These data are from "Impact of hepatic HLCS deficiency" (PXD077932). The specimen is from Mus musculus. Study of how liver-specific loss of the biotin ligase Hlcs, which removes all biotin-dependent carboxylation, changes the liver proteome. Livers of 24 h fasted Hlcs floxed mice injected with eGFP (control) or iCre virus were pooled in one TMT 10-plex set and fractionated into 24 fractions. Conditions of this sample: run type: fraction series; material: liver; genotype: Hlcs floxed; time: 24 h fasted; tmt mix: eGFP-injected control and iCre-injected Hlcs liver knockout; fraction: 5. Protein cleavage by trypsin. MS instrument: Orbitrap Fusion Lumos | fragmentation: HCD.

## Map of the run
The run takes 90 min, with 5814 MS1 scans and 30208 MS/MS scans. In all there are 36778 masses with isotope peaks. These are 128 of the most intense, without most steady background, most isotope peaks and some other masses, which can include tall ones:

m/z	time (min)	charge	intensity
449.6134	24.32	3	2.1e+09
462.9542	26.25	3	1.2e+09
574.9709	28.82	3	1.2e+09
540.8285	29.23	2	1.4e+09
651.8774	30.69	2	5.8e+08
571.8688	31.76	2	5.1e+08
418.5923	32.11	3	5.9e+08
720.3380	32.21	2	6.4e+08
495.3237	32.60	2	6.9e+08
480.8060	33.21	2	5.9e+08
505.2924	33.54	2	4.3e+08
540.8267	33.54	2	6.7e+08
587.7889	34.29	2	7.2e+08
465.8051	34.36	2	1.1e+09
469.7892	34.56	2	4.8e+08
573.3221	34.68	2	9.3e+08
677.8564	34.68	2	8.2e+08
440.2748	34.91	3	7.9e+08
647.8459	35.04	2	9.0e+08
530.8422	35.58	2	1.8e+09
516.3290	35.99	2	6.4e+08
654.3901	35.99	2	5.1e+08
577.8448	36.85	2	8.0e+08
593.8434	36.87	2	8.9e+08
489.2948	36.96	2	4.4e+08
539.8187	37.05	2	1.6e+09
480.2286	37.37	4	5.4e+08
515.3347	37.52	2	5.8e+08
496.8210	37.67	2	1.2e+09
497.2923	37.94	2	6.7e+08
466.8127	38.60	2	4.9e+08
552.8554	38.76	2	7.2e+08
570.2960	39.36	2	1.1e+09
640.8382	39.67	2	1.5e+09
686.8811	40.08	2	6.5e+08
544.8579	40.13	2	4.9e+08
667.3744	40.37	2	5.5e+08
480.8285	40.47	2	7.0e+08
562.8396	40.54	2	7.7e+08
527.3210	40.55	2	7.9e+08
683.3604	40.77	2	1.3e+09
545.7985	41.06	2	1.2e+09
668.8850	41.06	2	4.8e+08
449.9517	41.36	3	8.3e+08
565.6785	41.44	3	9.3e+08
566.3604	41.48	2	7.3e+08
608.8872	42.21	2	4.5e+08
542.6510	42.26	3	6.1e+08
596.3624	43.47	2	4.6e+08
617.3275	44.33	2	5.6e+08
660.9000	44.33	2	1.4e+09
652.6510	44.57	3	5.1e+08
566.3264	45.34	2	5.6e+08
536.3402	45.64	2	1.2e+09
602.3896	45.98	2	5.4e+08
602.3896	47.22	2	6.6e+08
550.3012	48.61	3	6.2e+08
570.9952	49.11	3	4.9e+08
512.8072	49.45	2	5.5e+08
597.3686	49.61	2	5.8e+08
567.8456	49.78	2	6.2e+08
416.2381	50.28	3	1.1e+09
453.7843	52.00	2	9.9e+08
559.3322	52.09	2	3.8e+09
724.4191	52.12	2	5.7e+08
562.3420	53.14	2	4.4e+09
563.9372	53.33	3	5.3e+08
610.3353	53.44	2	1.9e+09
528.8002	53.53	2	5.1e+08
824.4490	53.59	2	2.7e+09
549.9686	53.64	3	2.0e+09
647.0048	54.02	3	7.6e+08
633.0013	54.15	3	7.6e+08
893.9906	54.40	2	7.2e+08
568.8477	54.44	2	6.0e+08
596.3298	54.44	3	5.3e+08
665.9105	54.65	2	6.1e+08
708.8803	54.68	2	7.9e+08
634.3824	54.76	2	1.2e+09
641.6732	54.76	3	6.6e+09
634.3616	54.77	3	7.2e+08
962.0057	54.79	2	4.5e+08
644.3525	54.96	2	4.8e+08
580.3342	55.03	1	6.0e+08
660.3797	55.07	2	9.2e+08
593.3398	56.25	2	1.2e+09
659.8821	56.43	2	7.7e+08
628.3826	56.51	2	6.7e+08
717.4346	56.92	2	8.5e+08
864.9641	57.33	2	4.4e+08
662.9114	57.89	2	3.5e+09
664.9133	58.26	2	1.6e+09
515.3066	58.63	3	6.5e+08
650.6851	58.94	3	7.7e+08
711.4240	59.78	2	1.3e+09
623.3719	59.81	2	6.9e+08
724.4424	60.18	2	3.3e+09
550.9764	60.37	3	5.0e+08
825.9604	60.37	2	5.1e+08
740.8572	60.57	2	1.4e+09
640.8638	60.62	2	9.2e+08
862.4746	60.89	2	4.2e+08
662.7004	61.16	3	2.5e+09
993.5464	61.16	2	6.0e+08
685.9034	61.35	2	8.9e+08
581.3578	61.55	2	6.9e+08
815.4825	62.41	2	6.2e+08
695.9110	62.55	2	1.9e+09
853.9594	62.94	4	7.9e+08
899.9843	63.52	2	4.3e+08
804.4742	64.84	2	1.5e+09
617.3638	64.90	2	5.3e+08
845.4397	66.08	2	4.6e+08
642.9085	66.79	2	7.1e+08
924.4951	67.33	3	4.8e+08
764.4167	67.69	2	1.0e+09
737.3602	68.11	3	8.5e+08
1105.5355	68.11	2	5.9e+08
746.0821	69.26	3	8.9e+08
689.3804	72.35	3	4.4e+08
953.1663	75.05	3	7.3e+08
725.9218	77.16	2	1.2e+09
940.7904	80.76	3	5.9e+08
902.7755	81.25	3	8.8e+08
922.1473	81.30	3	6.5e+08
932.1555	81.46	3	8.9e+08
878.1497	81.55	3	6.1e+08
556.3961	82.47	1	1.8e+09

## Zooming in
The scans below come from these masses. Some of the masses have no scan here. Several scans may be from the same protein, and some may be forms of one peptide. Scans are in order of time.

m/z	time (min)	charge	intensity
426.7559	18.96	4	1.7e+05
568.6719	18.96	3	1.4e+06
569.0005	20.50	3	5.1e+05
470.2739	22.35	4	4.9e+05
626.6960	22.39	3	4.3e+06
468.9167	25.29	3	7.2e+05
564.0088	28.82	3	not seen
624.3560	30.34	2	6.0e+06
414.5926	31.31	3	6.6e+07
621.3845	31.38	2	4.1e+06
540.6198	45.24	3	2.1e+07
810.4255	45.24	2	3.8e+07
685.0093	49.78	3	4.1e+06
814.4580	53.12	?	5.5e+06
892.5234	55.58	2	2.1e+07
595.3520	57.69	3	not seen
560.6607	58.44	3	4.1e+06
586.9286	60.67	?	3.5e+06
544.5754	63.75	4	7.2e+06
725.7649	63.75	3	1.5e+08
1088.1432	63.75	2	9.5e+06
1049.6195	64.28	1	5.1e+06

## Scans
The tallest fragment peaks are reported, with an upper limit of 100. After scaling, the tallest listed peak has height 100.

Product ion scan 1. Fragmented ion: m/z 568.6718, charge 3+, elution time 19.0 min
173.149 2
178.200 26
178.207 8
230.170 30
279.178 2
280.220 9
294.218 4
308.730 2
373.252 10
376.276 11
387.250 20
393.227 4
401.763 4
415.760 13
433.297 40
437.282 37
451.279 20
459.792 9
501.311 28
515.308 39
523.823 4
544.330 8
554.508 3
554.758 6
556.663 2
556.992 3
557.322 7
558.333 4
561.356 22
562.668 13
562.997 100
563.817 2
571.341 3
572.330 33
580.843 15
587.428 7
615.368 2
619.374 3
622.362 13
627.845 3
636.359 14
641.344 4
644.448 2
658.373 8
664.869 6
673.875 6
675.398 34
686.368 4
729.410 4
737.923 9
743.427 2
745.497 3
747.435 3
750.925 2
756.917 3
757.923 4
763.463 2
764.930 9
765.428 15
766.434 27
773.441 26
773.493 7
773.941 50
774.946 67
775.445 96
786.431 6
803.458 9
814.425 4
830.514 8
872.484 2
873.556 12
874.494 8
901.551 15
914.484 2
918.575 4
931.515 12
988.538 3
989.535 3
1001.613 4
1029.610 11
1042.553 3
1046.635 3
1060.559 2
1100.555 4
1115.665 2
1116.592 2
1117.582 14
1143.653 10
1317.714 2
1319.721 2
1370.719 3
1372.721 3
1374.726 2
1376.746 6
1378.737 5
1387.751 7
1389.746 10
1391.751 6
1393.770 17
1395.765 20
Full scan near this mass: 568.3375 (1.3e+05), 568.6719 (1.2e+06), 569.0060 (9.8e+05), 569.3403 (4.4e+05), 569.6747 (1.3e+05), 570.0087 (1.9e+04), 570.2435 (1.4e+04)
Best match: (tmt)-K(tmt)GEGAQNQGK(tmt), near certain, 99%
From: Ribosome-binding protein 1 (Rrbp1, Q99PL5)
Fragment matches: {"intact tag": 230.170, "b1++": 294.218, "y1+": 376.276, "b3++": 387.250, "b4++": 415.760, "y2+": 433.297, "b5++": 451.279, "b6++": 515.308, "y3-NH3+": 544.330, "y3+": 561.356, "precursor-H2O+++": 562.668, "precursor-NH3+++": 562.997, "b7-NH3++": 563.817, "b7++": 572.330, "b1+": 587.428, "b8-NH3++": 627.845, "b8++": 636.359, "b2+": 644.448, "y4-NH3+": 658.373, "b9++": 664.869, "y4+": 675.398, "a3+": 745.497, "b3+": 773.493, "y5-NH3+": 786.431, "y5+": 803.458, "b4+": 830.514, "a5+": 873.556, "y6+": 874.494, "b5+": 901.551, "y7-NH3+": 914.484, "y7+": 931.515, "a6+": 1001.613, "b6+": 1029.610, "y8-H2O+": 1042.553, "y8+": 1060.559, "y9-NH3+": 1100.555, "a7+": 1115.665, "y9+": 1117.582, "b7+": 1143.653}

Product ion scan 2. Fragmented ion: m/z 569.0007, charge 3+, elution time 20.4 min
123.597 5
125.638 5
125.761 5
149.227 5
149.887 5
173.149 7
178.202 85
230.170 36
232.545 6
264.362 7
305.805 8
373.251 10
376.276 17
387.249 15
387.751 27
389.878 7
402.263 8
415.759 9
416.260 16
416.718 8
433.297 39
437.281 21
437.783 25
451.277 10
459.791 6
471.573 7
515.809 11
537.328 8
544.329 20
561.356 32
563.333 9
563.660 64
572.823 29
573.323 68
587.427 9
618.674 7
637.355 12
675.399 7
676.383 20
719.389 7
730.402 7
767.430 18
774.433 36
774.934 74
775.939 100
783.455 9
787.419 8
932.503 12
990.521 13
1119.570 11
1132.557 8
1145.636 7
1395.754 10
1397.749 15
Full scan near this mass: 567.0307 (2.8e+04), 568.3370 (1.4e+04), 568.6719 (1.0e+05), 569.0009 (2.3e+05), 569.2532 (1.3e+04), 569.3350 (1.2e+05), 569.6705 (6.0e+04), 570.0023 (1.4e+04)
Compared with scan 1, this peptide measures about 0.99 Da heavier. Shared peaks include scan 1's b1+, b3++, b4++, b5++, y1+, y2+ and y3+. Shifted by that mass, divided by the ion's charge: scan 1's b7++ to 572.823, y4+ to 676.383, y7+ to 932.503.
Best match: (tmt)-K(tmt)GEGAQN(deam)QGK(tmt), near certain, 98%
From: Ribosome-binding protein 1 (Rrbp1, Q99PL5)
Fragment matches: {"intact tag": 230.170, "y1+": 376.276, "b3++": 387.249, "b4++": 415.759, "y2+": 433.297, "b5++": 451.277, "y3-NH3+": 544.329, "y3+": 561.356, "b7++": 572.823, "b1+": 587.427, "y4+": 676.383, "y5-NH3+": 787.419, "y7+": 932.503}

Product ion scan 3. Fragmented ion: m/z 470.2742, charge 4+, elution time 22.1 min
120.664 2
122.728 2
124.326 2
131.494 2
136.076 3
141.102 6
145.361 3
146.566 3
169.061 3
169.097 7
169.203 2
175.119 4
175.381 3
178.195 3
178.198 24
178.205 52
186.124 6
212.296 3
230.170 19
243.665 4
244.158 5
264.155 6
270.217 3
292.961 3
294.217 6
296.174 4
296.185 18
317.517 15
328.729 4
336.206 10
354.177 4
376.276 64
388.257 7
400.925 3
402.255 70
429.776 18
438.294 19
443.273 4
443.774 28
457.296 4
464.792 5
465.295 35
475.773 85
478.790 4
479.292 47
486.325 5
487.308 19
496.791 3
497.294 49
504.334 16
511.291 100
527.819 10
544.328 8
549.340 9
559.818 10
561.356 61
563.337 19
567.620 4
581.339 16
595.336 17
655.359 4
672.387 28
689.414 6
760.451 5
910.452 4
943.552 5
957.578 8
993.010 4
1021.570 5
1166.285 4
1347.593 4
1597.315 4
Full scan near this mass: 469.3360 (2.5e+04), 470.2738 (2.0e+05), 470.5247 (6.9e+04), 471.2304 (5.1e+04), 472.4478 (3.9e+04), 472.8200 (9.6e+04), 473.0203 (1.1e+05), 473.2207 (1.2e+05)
Best match: (tmt)-K(tmt)SEM(ox)APAQGQK(tmt), near certain, 99%
From: Ribosome-binding protein 1 (Rrbp1, Q99PL5)
Fragment matches: {"internal AP-CO": 141.102, "internal AP": 169.097, "intact tag": 230.170, "y2-NH3++": 244.158, "b1++": 294.217, "b2-H2O++": 328.729, "internal PAQG": 354.177, "y1+": 376.276, "b3++": 402.255, "b4++": 475.773, "y2-H2O+": 486.325, "y2-NH3+": 487.308, "y2+": 504.334, "b5++": 511.291, "y3-NH3+": 544.328, "b6++": 559.818, "y3+": 561.356, "b7++": 595.336, "y4-NH3+": 672.387, "y4+": 689.414, "y5+": 760.451, "b5-CH4SO+": 957.578, "b5+": 1021.570}

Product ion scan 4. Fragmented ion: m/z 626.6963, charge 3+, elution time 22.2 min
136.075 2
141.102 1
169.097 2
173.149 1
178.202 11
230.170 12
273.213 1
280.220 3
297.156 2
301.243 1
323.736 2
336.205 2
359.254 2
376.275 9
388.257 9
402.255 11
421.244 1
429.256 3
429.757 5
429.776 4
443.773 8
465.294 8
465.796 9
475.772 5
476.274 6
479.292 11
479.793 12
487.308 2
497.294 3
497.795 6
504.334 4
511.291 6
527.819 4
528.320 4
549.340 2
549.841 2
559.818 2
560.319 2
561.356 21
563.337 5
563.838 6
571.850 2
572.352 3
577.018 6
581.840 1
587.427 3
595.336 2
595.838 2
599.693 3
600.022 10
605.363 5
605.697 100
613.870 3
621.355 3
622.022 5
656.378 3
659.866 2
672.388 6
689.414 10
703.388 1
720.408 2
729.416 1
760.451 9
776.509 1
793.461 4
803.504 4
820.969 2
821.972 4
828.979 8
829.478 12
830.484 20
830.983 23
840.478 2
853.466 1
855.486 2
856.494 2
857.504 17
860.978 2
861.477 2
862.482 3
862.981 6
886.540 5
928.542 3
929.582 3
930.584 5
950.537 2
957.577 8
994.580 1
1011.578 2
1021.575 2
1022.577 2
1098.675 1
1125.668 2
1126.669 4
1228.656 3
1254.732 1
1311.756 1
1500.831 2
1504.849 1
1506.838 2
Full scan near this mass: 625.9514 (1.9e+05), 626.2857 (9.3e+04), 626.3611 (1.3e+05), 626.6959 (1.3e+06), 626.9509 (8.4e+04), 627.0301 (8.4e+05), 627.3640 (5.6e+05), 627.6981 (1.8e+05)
The same neutral mass as scan 3, in a different charge state and at about the same time. Recurring here: scan 3's b5++, b6++, b7++, y1+, y2+, y3+, y4+ and y5+.
Best match: (tmt)-K(tmt)SEM(ox)APAQGQK(tmt), near certain, 99%
From: Ribosome-binding protein 1 (Rrbp1, Q99PL5)
Fragment matches: {"intact tag": 230.170, "internal PAQ": 297.156, "y1+": 376.275, "b3++": 402.255, "y6++": 429.256, "b4++": 475.772, "b4++ 13C": 476.274, "y2-NH3+": 487.308, "y2+": 504.334, "b5++": 511.291, "b6++": 559.818, "b6++ 13C": 560.319, "y3+": 561.356, "b1+": 587.427, "b7++": 595.336, "b7++ 13C": 595.838, "precursor-CH4SO+++": 605.363, "y4-NH3+": 672.388, "y4+": 689.414, "y5+": 760.451, "b3+": 803.504, "y6-NH3+": 840.478, "y6+": 857.504, "b4-CH4SO+": 886.540, "y7+": 928.542, "b4+": 950.537, "b5-CH4SO+": 957.577, "y8-CH4SO+": 1011.578, "b5+": 1021.575, "b5+ 13C": 1022.577, "b7-CH4SO+": 1125.668}

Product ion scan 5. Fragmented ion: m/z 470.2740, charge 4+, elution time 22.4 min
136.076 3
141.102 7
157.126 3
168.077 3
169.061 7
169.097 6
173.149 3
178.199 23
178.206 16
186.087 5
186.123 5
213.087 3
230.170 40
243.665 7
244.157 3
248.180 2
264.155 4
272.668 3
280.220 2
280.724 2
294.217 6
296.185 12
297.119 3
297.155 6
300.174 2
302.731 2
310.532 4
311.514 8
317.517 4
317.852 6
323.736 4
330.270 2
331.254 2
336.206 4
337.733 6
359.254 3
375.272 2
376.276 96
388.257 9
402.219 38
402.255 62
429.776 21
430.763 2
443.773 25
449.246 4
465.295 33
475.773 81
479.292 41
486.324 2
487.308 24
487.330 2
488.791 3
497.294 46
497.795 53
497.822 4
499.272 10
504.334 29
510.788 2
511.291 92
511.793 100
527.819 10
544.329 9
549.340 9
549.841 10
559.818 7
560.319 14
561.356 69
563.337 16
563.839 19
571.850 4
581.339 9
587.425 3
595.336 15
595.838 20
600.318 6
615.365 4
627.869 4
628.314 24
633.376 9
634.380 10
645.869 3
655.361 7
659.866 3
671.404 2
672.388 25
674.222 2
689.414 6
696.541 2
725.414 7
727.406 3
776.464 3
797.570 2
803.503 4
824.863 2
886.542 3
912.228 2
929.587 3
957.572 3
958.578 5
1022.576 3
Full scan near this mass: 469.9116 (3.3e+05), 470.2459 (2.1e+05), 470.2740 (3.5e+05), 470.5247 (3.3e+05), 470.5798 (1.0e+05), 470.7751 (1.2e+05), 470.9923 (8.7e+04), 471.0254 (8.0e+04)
Same neutral mass as scan 4, at another charge and at about the same time. Shared peaks include scan 4's b4++, b5++, b6++, b7++, y1+, y2+, y3+ and y4+.
Best match: (tmt)-K(tmt)SEM(ox)APAQGQK(tmt), near certain, 99%
From: Ribosome-binding protein 1 (Rrbp1, Q99PL5)
Fragment matches: {"intact tag": 230.170, "y2-NH3++": 244.157, "y3-NH3++": 272.668, "b1++": 294.217, "internal PAQ": 297.155, "b2++": 337.733, "y1+": 376.276, "b3++": 402.255, "b4++": 475.773, "y2-H2O+": 486.324, "y2-NH3+": 487.308, "y2+": 504.334, "b5++": 511.291, "b5++ 13C": 511.793, "y3-NH3+": 544.329, "b6++": 559.818, "y3+": 561.356, "b1+": 587.425, "b7++": 595.336, "b7++ 13C": 595.838, "y4-H2O+": 671.404, "y4-NH3+": 672.388, "y4+": 689.414, "b3+": 803.503, "b4-CH4SO+": 886.542, "b5-CH4SO+": 957.572}

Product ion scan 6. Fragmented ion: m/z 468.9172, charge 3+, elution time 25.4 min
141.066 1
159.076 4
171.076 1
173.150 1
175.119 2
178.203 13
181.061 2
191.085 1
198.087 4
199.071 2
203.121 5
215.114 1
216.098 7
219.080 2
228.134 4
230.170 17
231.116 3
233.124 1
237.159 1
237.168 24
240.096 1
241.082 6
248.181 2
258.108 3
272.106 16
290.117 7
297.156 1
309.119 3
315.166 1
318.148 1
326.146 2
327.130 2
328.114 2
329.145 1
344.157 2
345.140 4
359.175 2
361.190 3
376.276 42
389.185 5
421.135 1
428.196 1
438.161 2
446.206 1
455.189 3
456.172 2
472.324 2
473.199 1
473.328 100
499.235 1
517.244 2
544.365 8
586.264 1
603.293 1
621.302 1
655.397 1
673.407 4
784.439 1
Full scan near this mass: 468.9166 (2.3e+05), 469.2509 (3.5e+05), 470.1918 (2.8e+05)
Best match: ASMVQSQEAPK(tmt), near certain, 99%
From: Ribosome-binding protein 1 (Rrbp1, Q99PL5)
Fragment matches: {"b2-H2O+": 141.066, "b2+": 159.076, "internal SM-CO": 191.085, "internal QS-H2O": 198.087, "internal MV-CO": 203.121, "internal QS": 216.098, "internal SM": 219.080, "internal VQ": 228.134, "intact tag": 230.170, "internal MV": 231.116, "y2++": 237.168, "internal QE-H2O": 240.096, "internal QE": 258.108, "b3-H2O+": 272.106, "b3+": 290.117, "internal VQS-H2O": 297.156, "internal VQS": 315.166, "internal SMV": 318.148, "internal QSQ-H2O": 326.146, "internal SQE-H2O": 327.130, "internal QEA": 329.145, "internal QSQ": 344.157, "internal SQE": 345.140, "internal MVQ": 359.175, "a4+": 361.190, "y1+": 376.276, "b4+": 389.185, "internal SMVQ": 446.206, "internal QSQE": 473.199, "y2+": 473.328, "b5-H2O+": 499.235, "b5+": 517.244, "y3+": 544.365, "b6-H2O+": 586.264, "y4-H2O+": 655.397, "y4+": 673.407, "y5-NH3+": 784.439}

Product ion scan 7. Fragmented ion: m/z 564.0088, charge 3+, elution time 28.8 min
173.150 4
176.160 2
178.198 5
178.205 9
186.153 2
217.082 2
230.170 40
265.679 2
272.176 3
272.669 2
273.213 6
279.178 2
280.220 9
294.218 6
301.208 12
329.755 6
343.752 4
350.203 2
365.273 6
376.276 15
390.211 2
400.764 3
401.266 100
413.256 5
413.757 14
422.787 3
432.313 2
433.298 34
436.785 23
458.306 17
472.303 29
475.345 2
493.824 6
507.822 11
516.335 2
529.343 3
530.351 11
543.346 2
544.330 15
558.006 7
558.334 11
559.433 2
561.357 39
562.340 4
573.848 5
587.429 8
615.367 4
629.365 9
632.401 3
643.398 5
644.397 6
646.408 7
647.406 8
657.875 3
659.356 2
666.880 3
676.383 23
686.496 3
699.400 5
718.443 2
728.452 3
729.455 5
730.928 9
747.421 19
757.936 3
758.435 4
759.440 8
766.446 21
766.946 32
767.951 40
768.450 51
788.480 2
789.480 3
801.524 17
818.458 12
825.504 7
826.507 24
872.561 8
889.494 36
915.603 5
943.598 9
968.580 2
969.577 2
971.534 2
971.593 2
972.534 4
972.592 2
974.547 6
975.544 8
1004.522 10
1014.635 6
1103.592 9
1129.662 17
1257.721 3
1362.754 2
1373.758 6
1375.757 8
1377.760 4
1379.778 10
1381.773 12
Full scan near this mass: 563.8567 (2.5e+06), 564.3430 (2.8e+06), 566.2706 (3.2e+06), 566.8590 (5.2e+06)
Best match: (tmt)-K(tmt)VDAAAN(deam)QGK(tmt), near certain, 99%
From: Ribosome-binding protein 1 (Rrbp1, Q99PL5)
Fragment matches: {"intact tag": 230.170, "y3-NH3++": 272.669, "b1++": 294.218, "b2++": 343.752, "y1+": 376.276, "b3++": 401.266, "y2+": 433.298, "b4++": 436.785, "b5++": 472.303, "b6++": 507.822, "y3-H2O+": 543.346, "y3-NH3+": 544.330, "precursor-H2O+++": 558.006, "precursor-NH3+++": 558.334, "a1+": 559.433, "y3+": 561.357, "b1+": 587.429, "b8++": 629.365, "b9++": 657.875, "y4-NH3+": 659.356, "y4+": 676.383, "b2+": 686.496, "y5+": 747.421, "b3+": 801.524, "y6+": 818.458, "b4+": 872.561, "y7+": 889.494, "a5+": 915.603, "b5+": 943.598, "y8+": 1004.522, "b6+": 1014.635, "y9+": 1103.592, "b7+": 1129.662, "b8+": 1257.721}

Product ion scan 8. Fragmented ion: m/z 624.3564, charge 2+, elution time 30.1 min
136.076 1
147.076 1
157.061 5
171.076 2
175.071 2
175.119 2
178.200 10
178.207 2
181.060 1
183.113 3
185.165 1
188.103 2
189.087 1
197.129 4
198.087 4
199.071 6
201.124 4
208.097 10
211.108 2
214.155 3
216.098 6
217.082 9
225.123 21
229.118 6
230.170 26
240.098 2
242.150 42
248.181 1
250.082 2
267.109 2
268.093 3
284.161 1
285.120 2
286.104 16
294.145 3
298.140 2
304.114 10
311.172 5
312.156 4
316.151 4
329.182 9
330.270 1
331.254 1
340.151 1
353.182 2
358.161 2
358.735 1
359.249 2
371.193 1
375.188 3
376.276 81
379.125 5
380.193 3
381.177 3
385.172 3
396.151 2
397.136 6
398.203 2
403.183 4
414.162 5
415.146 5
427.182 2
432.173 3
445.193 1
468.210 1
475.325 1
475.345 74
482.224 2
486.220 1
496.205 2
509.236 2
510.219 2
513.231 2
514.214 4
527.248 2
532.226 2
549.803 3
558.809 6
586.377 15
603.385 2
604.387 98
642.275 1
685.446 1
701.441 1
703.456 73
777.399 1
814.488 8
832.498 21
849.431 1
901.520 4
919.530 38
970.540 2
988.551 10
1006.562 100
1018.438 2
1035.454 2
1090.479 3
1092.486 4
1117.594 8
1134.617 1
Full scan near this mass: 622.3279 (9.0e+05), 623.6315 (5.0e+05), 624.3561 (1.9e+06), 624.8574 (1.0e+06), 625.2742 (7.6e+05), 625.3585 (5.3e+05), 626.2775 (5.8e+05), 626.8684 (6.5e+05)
Best match: LQSSEVEVK(tmt), near certain, 99%
From: Ribosome-binding protein 1 (Rrbp1, Q99PL5)
Fragment matches: {"internal SS-CO": 147.076, "internal SS-H2O": 157.061, "internal SS": 175.071, "internal QS-CO": 188.103, "internal SE-CO": 189.087, "internal QS-H2O": 198.087, "internal SE-H2O": 199.071, "internal EV-CO": 201.124, "internal EV-H2O": 211.108, "a2+": 214.155, "internal QS": 216.098, "internal SE": 217.082, "b2-NH3+": 225.123, "internal EV": 229.118, "intact tag": 230.170, "b2+": 242.150, "internal SSE-H2O": 286.104, "internal SEV-H2O": 298.140, "internal SSE": 304.114, "b3-H2O+": 311.172, "b3-NH3+": 312.156, "internal SEV": 316.151, "b3+": 329.182, "internal EVE-H2O": 340.151, "internal EVE": 358.161, "y1-NH3+": 359.249, "y1+": 376.276, "b4-H2O+": 398.203, "internal SSEV": 403.183, "internal QSSE": 432.173, "internal SEVE": 445.193, "y2+": 475.345, "b5-H2O+": 527.248, "y8-H2O++": 558.809, "y3-H2O+": 586.377, "y3+": 604.387, "y4-H2O+": 685.446, "y4+": 703.456, "y5-H2O+": 814.488, "y5+": 832.498, "y6-H2O+": 901.520, "y6+": 919.530, "y7-H2O+": 988.551, "y7+": 1006.562, "y8-NH3+": 1117.594, "y8+": 1134.617}

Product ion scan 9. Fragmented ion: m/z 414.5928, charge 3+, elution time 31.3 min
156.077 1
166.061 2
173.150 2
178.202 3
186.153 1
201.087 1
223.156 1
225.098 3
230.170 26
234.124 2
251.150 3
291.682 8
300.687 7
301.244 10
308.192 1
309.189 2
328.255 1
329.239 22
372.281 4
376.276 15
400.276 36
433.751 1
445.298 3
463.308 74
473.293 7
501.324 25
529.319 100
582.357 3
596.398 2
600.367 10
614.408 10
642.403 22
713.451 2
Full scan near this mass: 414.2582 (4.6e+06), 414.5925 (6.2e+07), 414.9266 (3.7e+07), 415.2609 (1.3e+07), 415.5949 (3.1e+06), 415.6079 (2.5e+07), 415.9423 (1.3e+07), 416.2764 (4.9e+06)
Best match: (tmt)-VAELHSK(tmt), near certain, 99%
From: Ribosome-binding protein 1 (Rrbp1, Q99PL5)
Fragment matches: {"internal AE": 201.087, "y2-H2O++": 223.156, "internal HS": 225.098, "intact tag": 230.170, "internal LH": 251.150, "y3-H2O++": 291.682, "y3++": 300.687, "a1+": 301.244, "b1+": 329.239, "a2+": 372.281, "y1+": 376.276, "b2+": 400.276, "b6++": 433.751, "y2-H2O+": 445.298, "y2+": 463.308, "a3+": 501.324, "b3+": 529.319, "y3-H2O+": 582.357, "y3+": 600.367, "a4+": 614.408, "b4+": 642.403, "y4+": 713.451}

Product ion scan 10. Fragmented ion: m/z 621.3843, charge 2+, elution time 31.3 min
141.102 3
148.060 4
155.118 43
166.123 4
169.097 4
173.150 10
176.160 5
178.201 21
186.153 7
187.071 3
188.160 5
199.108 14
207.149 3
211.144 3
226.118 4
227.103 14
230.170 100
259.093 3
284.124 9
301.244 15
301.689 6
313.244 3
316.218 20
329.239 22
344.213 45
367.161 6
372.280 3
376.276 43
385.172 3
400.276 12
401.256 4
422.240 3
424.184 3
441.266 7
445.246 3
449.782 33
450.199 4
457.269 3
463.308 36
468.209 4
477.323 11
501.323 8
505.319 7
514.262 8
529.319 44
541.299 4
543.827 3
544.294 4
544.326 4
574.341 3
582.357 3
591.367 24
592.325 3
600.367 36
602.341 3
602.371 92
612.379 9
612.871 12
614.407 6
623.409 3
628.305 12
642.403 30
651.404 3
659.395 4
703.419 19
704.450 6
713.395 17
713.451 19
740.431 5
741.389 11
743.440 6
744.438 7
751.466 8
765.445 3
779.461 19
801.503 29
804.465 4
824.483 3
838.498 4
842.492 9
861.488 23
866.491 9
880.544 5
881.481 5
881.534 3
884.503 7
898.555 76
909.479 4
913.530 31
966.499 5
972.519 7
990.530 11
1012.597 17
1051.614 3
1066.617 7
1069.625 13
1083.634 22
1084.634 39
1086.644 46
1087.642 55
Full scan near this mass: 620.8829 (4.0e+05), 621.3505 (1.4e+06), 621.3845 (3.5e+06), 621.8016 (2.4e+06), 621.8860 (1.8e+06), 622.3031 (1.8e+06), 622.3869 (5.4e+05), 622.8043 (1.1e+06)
Same neutral mass as scan 9, at another charge and at about the same time. Recurring here: that scan's b1+, b2+, b3+, b4+, y1+, y2+, y3+ and y4+.
Best match: (tmt)-VAELHSK(tmt), near certain, 98%
From: Ribosome-binding protein 1 (Rrbp1, Q99PL5)
Fragment matches: {"intact tag": 230.170, "a1+": 301.244, "b1+": 329.239, "a2+": 372.280, "y1+": 376.276, "b2+": 400.276, "y6++": 457.269, "y2+": 463.308, "a3+": 501.323, "b3+": 529.319, "y3-H2O+": 582.357, "y3+": 600.367, "precursor-H2O++": 612.379, "precursor-NH3++": 612.871, "a4+": 614.407, "b4+": 642.403, "y4+": 713.451, "a5+": 751.466, "b5+": 779.461, "y5-H2O+": 824.483, "a6+": 838.498, "y5+": 842.492, "b6+": 866.491, "y6+": 913.530}
Likely interfering peptide: (tmt)-NPPINTK(tmt) (2+), giving b2+ 441.266, y2+ 477.323, y3+ 591.367, b4+ 651.404, y4+ 704.450, b5+ 765.445, y5+ 801.503, y6+ 898.555

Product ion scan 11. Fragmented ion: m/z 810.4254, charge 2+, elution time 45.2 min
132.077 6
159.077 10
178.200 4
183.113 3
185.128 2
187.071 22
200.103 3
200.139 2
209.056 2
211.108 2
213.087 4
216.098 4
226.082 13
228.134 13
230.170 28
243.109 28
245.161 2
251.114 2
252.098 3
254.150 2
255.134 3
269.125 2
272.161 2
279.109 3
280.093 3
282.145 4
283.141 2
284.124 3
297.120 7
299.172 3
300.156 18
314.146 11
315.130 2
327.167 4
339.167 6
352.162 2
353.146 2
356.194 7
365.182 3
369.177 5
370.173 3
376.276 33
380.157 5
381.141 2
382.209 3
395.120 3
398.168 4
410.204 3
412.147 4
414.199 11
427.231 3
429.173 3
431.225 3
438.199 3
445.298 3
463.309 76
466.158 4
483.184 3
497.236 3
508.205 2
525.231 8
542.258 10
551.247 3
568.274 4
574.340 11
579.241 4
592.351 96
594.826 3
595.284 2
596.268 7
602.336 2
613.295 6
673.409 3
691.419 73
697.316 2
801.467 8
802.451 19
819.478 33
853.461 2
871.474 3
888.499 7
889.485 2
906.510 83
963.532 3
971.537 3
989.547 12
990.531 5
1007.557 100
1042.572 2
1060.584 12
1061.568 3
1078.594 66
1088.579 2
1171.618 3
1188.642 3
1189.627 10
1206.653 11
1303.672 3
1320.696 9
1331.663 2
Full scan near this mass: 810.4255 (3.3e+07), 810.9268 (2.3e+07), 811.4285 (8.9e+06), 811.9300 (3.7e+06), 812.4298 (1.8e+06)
Best match: DALNQATSQVESK(tmt), near certain, 99%
From: Ribosome-binding protein 1 (Rrbp1, Q99PL5)
Fragment matches: {"a2+": 159.077, "internal AL": 185.128, "b2+": 187.071, "internal QA": 200.103, "internal LN-CO": 200.139, "internal SQ": 216.098, "internal LN": 228.134, "intact tag": 230.170, "internal NQ": 243.109, "a3+": 272.161, "b3-H2O+": 282.145, "internal ALN": 299.172, "b3+": 300.156, "internal NQA": 314.146, "internal LNQ": 356.194, "y1+": 376.276, "b4+": 414.199, "internal ALNQ": 427.231, "y2-H2O+": 445.298, "y2+": 463.309, "b5-NH3+": 525.231, "b5+": 542.258, "y3-H2O+": 574.340, "y3+": 592.351, "y9-H2O++": 594.826, "b6-H2O+": 595.284, "b6-NH3+": 596.268, "b6+": 613.295, "y4-H2O+": 673.409, "y4+": 691.419, "b7-NH3+": 697.316, "y5-H2O+": 801.467, "y5-NH3+": 802.451, "y5+": 819.478, "y6-H2O+": 888.499, "y6-NH3+": 889.485, "y6+": 906.510, "y7-H2O+": 989.547, "y7-NH3+": 990.531, "y7+": 1007.557, "y8-H2O+": 1060.584, "y8-NH3+": 1061.568, "y8+": 1078.594, "y9-H2O+": 1188.642, "y9-NH3+": 1189.627, "y9+": 1206.653, "y10-NH3+": 1303.672, "y10+": 1320.696}

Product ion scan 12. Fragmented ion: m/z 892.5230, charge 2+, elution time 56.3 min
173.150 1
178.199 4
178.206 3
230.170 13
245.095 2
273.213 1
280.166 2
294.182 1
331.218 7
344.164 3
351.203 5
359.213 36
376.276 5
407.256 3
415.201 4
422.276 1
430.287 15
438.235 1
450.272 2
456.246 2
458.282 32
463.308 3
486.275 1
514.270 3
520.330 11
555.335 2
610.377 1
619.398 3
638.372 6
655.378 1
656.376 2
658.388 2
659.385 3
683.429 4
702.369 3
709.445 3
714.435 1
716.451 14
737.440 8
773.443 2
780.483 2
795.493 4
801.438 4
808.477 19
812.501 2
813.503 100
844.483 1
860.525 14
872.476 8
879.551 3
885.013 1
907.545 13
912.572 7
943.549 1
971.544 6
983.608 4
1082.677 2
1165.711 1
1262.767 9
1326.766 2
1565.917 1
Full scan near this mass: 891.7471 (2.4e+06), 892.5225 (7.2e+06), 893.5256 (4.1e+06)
Best match: (tmt)-EVPM(ox)VAVPPVGSK(tmt), near certain, 99%
From: Ribosome-binding protein 1 (Rrbp1, Q99PL5)
Fragment matches: {"intact tag": 230.170, "internal PM(ox)": 245.095, "internal VPP": 294.182, "a1+": 331.218, "internal VPM(ox)": 344.164, "internal PPVG": 351.203, "b1+": 359.213, "y1+": 376.276, "y6++": 407.256, "internal PM(ox)VA": 415.201, "a2+": 430.287, "internal PPVGS": 438.235, "b2+": 458.282, "y2+": 463.308, "internal PM(ox)VAV": 514.270, "y3+": 520.330, "b3+": 555.335, "y4+": 619.398, "b4-CH4SO+": 638.372, "y11-NH3++": 655.378, "b4+": 702.369, "y5+": 716.451, "b5-CH4SO+": 737.440, "a5+": 773.443, "y6-H2O+": 795.493, "b5+": 801.438, "b6-CH4SO+": 808.477, "y6+": 813.503, "a6+": 844.483, "precursor-CH4SO++": 860.525, "b6+": 872.476, "b7-CH4SO+": 907.545, "y7+": 912.572, "a7+": 943.549, "b7+": 971.544, "y8+": 983.608, "y9+": 1082.677, "y10-CH4SO+": 1165.711, "y11-CH4SO+": 1262.767, "y11+": 1326.766}

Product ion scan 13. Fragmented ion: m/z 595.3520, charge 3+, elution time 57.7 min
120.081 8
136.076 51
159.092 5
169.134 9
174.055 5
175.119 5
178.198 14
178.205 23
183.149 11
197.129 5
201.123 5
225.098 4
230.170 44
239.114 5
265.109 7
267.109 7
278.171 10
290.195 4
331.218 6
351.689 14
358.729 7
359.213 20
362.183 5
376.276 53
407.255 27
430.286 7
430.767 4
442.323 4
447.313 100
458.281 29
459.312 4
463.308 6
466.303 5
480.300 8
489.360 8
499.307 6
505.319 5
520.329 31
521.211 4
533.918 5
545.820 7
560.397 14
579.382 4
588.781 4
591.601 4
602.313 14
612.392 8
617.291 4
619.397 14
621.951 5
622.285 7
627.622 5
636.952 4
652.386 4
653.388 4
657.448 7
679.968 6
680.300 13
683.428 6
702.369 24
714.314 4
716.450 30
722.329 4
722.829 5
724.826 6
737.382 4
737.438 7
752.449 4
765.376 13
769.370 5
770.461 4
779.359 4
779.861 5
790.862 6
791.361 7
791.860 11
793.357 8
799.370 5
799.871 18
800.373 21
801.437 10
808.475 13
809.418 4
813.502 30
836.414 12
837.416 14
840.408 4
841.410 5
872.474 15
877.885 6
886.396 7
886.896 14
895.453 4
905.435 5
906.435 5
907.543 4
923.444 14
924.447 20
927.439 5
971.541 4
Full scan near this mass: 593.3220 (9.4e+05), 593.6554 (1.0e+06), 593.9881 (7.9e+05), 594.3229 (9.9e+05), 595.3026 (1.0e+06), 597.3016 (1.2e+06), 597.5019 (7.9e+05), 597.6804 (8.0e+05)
Same neutral mass as scan 12, in a different charge state. Recurring here: that scan's b7+, y1+, y2+, y3+, y4+, y5+, y6+ and y6++.
Best match: (tmt)-EVPM(ox)VAVPPVGSK(tmt), near certain, 99%
From: Ribosome-binding protein 1 (Rrbp1, Q99PL5)
Fragment matches: {"intact tag": 230.170, "a1+": 331.218, "y5++": 358.729, "b1+": 359.213, "y1+": 376.276, "y6++": 407.255, "a2+": 430.286, "b2+": 458.281, "y2+": 463.308, "y3+": 520.329, "y4+": 619.397, "b4+": 702.369, "y5+": 716.450, "b5-CH4SO+": 737.438, "b5+": 801.437, "b6-CH4SO+": 808.475, "y6+": 813.502, "b6+": 872.474, "b7-CH4SO+": 907.543, "b7+": 971.541}
Likely interfering peptide: (tmt)-EWGYASHNGPDHWHELYPIAK(tmt) (5+), giving y2+ 447.313, y3+ 560.397, b3+ 602.313, y4+ 657.448, b4+ 765.376, b5+ 836.414, b6+ 923.444

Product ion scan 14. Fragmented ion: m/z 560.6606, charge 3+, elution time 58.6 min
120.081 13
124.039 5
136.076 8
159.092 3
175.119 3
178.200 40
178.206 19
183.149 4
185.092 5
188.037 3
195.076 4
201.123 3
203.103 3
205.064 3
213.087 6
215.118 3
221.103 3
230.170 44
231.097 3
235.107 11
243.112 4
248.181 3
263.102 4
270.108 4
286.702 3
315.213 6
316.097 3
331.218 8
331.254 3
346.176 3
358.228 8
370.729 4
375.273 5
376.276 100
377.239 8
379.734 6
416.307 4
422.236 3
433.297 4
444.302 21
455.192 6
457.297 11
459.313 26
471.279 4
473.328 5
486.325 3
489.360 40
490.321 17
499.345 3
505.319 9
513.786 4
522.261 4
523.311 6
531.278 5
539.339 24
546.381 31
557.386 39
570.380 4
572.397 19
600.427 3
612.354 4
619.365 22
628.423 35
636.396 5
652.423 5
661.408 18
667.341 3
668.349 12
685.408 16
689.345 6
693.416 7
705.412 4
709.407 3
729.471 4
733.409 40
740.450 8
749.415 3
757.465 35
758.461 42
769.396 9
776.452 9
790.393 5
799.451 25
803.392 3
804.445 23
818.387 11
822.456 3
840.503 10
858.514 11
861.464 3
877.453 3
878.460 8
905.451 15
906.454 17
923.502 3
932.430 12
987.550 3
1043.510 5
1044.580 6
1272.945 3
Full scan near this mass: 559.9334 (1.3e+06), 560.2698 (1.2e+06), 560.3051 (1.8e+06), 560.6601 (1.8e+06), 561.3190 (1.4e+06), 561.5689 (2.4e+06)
Best match: (tmt)-TILAETEGM(ox)LK(tmt), near certain, 99%
From: Ribosome-binding protein 1 (Rrbp1, Q99PL5)
Fragment matches: {"intact tag": 230.170, "b1+": 331.218, "y1+": 376.276, "a2+": 416.307, "b2+": 444.302, "y2+": 489.360, "b3+": 557.386, "y3-CH4SO+": 572.397, "a4+": 600.427, "y3-NH3+": 619.365, "b4+": 628.423, "y3+": 636.396, "y4+": 693.416, "a5+": 729.471, "b5+": 757.465, "y5-CH4SO+": 758.461, "y5-H2O+": 804.445, "y5+": 822.456, "b6-H2O+": 840.503, "b6+": 858.514, "y6+": 923.502, "b7+": 987.550, "b8+": 1044.580}

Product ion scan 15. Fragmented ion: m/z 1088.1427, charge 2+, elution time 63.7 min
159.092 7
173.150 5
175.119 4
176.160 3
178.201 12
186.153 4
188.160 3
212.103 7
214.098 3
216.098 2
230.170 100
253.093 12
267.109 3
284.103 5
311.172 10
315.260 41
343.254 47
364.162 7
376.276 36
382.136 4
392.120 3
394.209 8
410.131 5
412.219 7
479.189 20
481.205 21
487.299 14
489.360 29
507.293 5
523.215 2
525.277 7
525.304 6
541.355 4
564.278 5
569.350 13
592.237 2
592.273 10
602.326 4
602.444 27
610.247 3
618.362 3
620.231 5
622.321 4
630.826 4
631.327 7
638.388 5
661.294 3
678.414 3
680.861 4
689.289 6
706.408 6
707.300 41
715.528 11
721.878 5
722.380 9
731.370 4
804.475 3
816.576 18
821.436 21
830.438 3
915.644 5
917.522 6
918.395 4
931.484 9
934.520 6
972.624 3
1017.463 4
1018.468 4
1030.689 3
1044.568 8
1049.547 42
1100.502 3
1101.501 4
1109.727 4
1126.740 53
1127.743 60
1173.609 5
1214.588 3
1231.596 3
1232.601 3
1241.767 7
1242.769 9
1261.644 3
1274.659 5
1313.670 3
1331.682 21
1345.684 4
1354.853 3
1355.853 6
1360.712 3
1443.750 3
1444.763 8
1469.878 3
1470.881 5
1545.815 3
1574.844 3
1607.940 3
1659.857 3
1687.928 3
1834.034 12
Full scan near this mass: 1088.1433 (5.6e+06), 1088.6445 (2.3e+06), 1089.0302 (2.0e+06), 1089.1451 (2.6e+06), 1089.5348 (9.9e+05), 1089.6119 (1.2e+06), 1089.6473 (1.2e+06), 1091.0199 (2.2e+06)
Best match: (tmt)-IPEHDLDPNVTIILK(tmt), near certain, 99%
From: Ribosome-binding protein 1 (Rrbp1, Q99PL5)
Fragment matches: {"internal PN": 212.103, "intact tag": 230.170, "internal HD": 253.093, "internal EH": 267.109, "internal PNV": 311.172, "a1+": 315.260, "b1+": 343.254, "internal PEH": 364.162, "y1+": 376.276, "internal EHD": 382.136, "internal PNVT": 412.219, "internal PEHD": 479.189, "internal HDLD": 481.205, "y2+": 489.360, "b7++": 525.277, "internal PNVTI": 525.304, "a3+": 541.355, "b3+": 569.350, "internal PEHDL": 592.273, "y3+": 602.444, "b9++": 630.826, "internal PNVTII": 638.388, "a4+": 678.414, "b4+": 706.408, "internal PEHDLD": 707.300, "y4+": 715.528, "b11-H2O++": 721.878, "y5+": 816.576, "b5+": 821.436, "y6+": 915.644, "b6+": 934.520, "b7+": 1049.547, "y8+": 1126.740, "y8+ 13C": 1127.743, "y9+": 1241.767, "y9+ 13C": 1242.769, "y10+": 1354.853, "y11+": 1469.878, "y11+ 13C": 1470.881}

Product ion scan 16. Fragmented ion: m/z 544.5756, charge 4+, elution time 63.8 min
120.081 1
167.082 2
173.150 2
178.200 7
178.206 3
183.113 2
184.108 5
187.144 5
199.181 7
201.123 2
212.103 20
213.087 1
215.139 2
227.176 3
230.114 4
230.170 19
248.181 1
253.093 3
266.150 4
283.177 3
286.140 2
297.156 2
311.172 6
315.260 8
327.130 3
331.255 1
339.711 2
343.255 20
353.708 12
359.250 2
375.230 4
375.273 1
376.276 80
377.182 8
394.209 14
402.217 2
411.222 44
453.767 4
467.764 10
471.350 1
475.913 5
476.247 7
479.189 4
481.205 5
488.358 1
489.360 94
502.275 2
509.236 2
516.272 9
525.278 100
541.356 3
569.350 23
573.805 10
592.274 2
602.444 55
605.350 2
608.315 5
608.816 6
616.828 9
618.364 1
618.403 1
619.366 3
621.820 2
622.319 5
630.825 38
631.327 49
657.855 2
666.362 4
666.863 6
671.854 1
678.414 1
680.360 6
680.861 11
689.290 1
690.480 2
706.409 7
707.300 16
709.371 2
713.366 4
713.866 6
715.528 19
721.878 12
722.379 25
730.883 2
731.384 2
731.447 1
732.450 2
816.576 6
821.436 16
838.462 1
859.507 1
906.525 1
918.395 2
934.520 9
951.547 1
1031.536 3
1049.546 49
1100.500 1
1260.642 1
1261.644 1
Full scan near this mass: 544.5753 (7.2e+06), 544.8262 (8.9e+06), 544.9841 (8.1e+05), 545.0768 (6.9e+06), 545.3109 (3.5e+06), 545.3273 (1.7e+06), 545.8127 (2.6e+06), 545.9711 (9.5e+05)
Same neutral mass as scan 15, in a different charge state and at about the same time. The peaks in common include that scan's b7+, b7++, b9++, y1+, y2+, y3+, y4+ and y5+.
Best match: (tmt)-IPEHDLDPNVTIILK(tmt), near certain, 99%
From: Ribosome-binding protein 1 (Rrbp1, Q99PL5)
Fragment matches: {"internal VT-H2O": 183.113, "internal PN-CO": 184.108, "internal TI-CO": 187.144, "internal II-CO": 199.181, "internal VT": 201.123, "internal PN": 212.103, "internal DP": 213.087, "internal TI": 215.139, "internal II": 227.176, "intact tag": 230.170, "internal HD": 253.093, "internal PNV": 311.172, "a1+": 315.260, "internal DPN": 327.130, "b1+": 343.255, "b4++": 353.708, "y1-NH3+": 359.250, "y1+": 376.276, "b5-H2O++": 402.217, "b5++": 411.222, "b6++": 467.764, "y2-H2O+": 471.350, "internal PEHD": 479.189, "internal HDLD": 481.205, "y2+": 489.360, "b7-H2O++": 516.272, "b7++": 525.278, "a3+": 541.356, "b3+": 569.350, "b8++": 573.805, "internal PEHDL": 592.274, "y3+": 602.444, "b9-H2O++": 621.820, "b9++": 630.825, "b9++ 13C": 631.327, "a4+": 678.414, "b10++": 680.360, "b4+": 706.409, "internal PEHDLD": 707.300, "y4+": 715.528, "b11-H2O++": 721.878, "b11++": 730.883, "b11++ 13C": 731.384, "y5+": 816.576, "b5+": 821.436, "a6+": 906.525, "b6+": 934.520, "b7-H2O+": 1031.536, "b7+": 1049.546, "b9+": 1260.642, "b9+ 13C": 1261.644}

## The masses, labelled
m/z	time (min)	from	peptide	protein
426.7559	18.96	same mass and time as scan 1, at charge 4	(tmt)-K(tmt)GEGAQNQGK(tmt)	Rrbp1
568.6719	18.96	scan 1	(tmt)-K(tmt)GEGAQNQGK(tmt)	Rrbp1
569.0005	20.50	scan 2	(tmt)-K(tmt)GEGAQN(deam)QGK(tmt)	Rrbp1
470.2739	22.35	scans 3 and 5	(tmt)-K(tmt)SEM(ox)APAQGQK(tmt)	Rrbp1
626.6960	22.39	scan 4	(tmt)-K(tmt)SEM(ox)APAQGQK(tmt)	Rrbp1
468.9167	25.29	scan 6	ASMVQSQEAPK(tmt)	Rrbp1
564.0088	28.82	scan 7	(tmt)-K(tmt)VDAAAN(deam)QGK(tmt)	Rrbp1
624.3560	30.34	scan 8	LQSSEVEVK(tmt)	Rrbp1
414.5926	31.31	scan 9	(tmt)-VAELHSK(tmt)	Rrbp1
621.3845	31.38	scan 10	(tmt)-VAELHSK(tmt)	Rrbp1
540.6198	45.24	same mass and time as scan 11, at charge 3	DALNQATSQVESK(tmt)	Rrbp1
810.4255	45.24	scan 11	DALNQATSQVESK(tmt)	Rrbp1
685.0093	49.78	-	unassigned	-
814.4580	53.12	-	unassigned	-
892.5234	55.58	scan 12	(tmt)-EVPM(ox)VAVPPVGSK(tmt)	Rrbp1
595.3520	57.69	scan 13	(tmt)-EVPM(ox)VAVPPVGSK(tmt)	Rrbp1
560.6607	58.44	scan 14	(tmt)-TILAETEGM(ox)LK(tmt)	Rrbp1
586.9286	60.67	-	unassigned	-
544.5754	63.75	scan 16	(tmt)-IPEHDLDPNVTIILK(tmt)	Rrbp1
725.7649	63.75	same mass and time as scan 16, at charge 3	(tmt)-IPEHDLDPNVTIILK(tmt)	Rrbp1
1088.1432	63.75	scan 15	(tmt)-IPEHDLDPNVTIILK(tmt)	Rrbp1
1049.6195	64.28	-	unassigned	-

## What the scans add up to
- Scans 1, 2, 3, 4, 5, 6, 7, 8, 9, 10, 11, 12, 13, 14, 15 and 16: 10 peptides of Ribosome-binding protein 1 (Rrbp1, Q99PL5). These scans cover residues 83-97, 176-188, 210-219, 792-823, 1010-1022, 1118-1133 and 1332-1342 of its 1605 residues.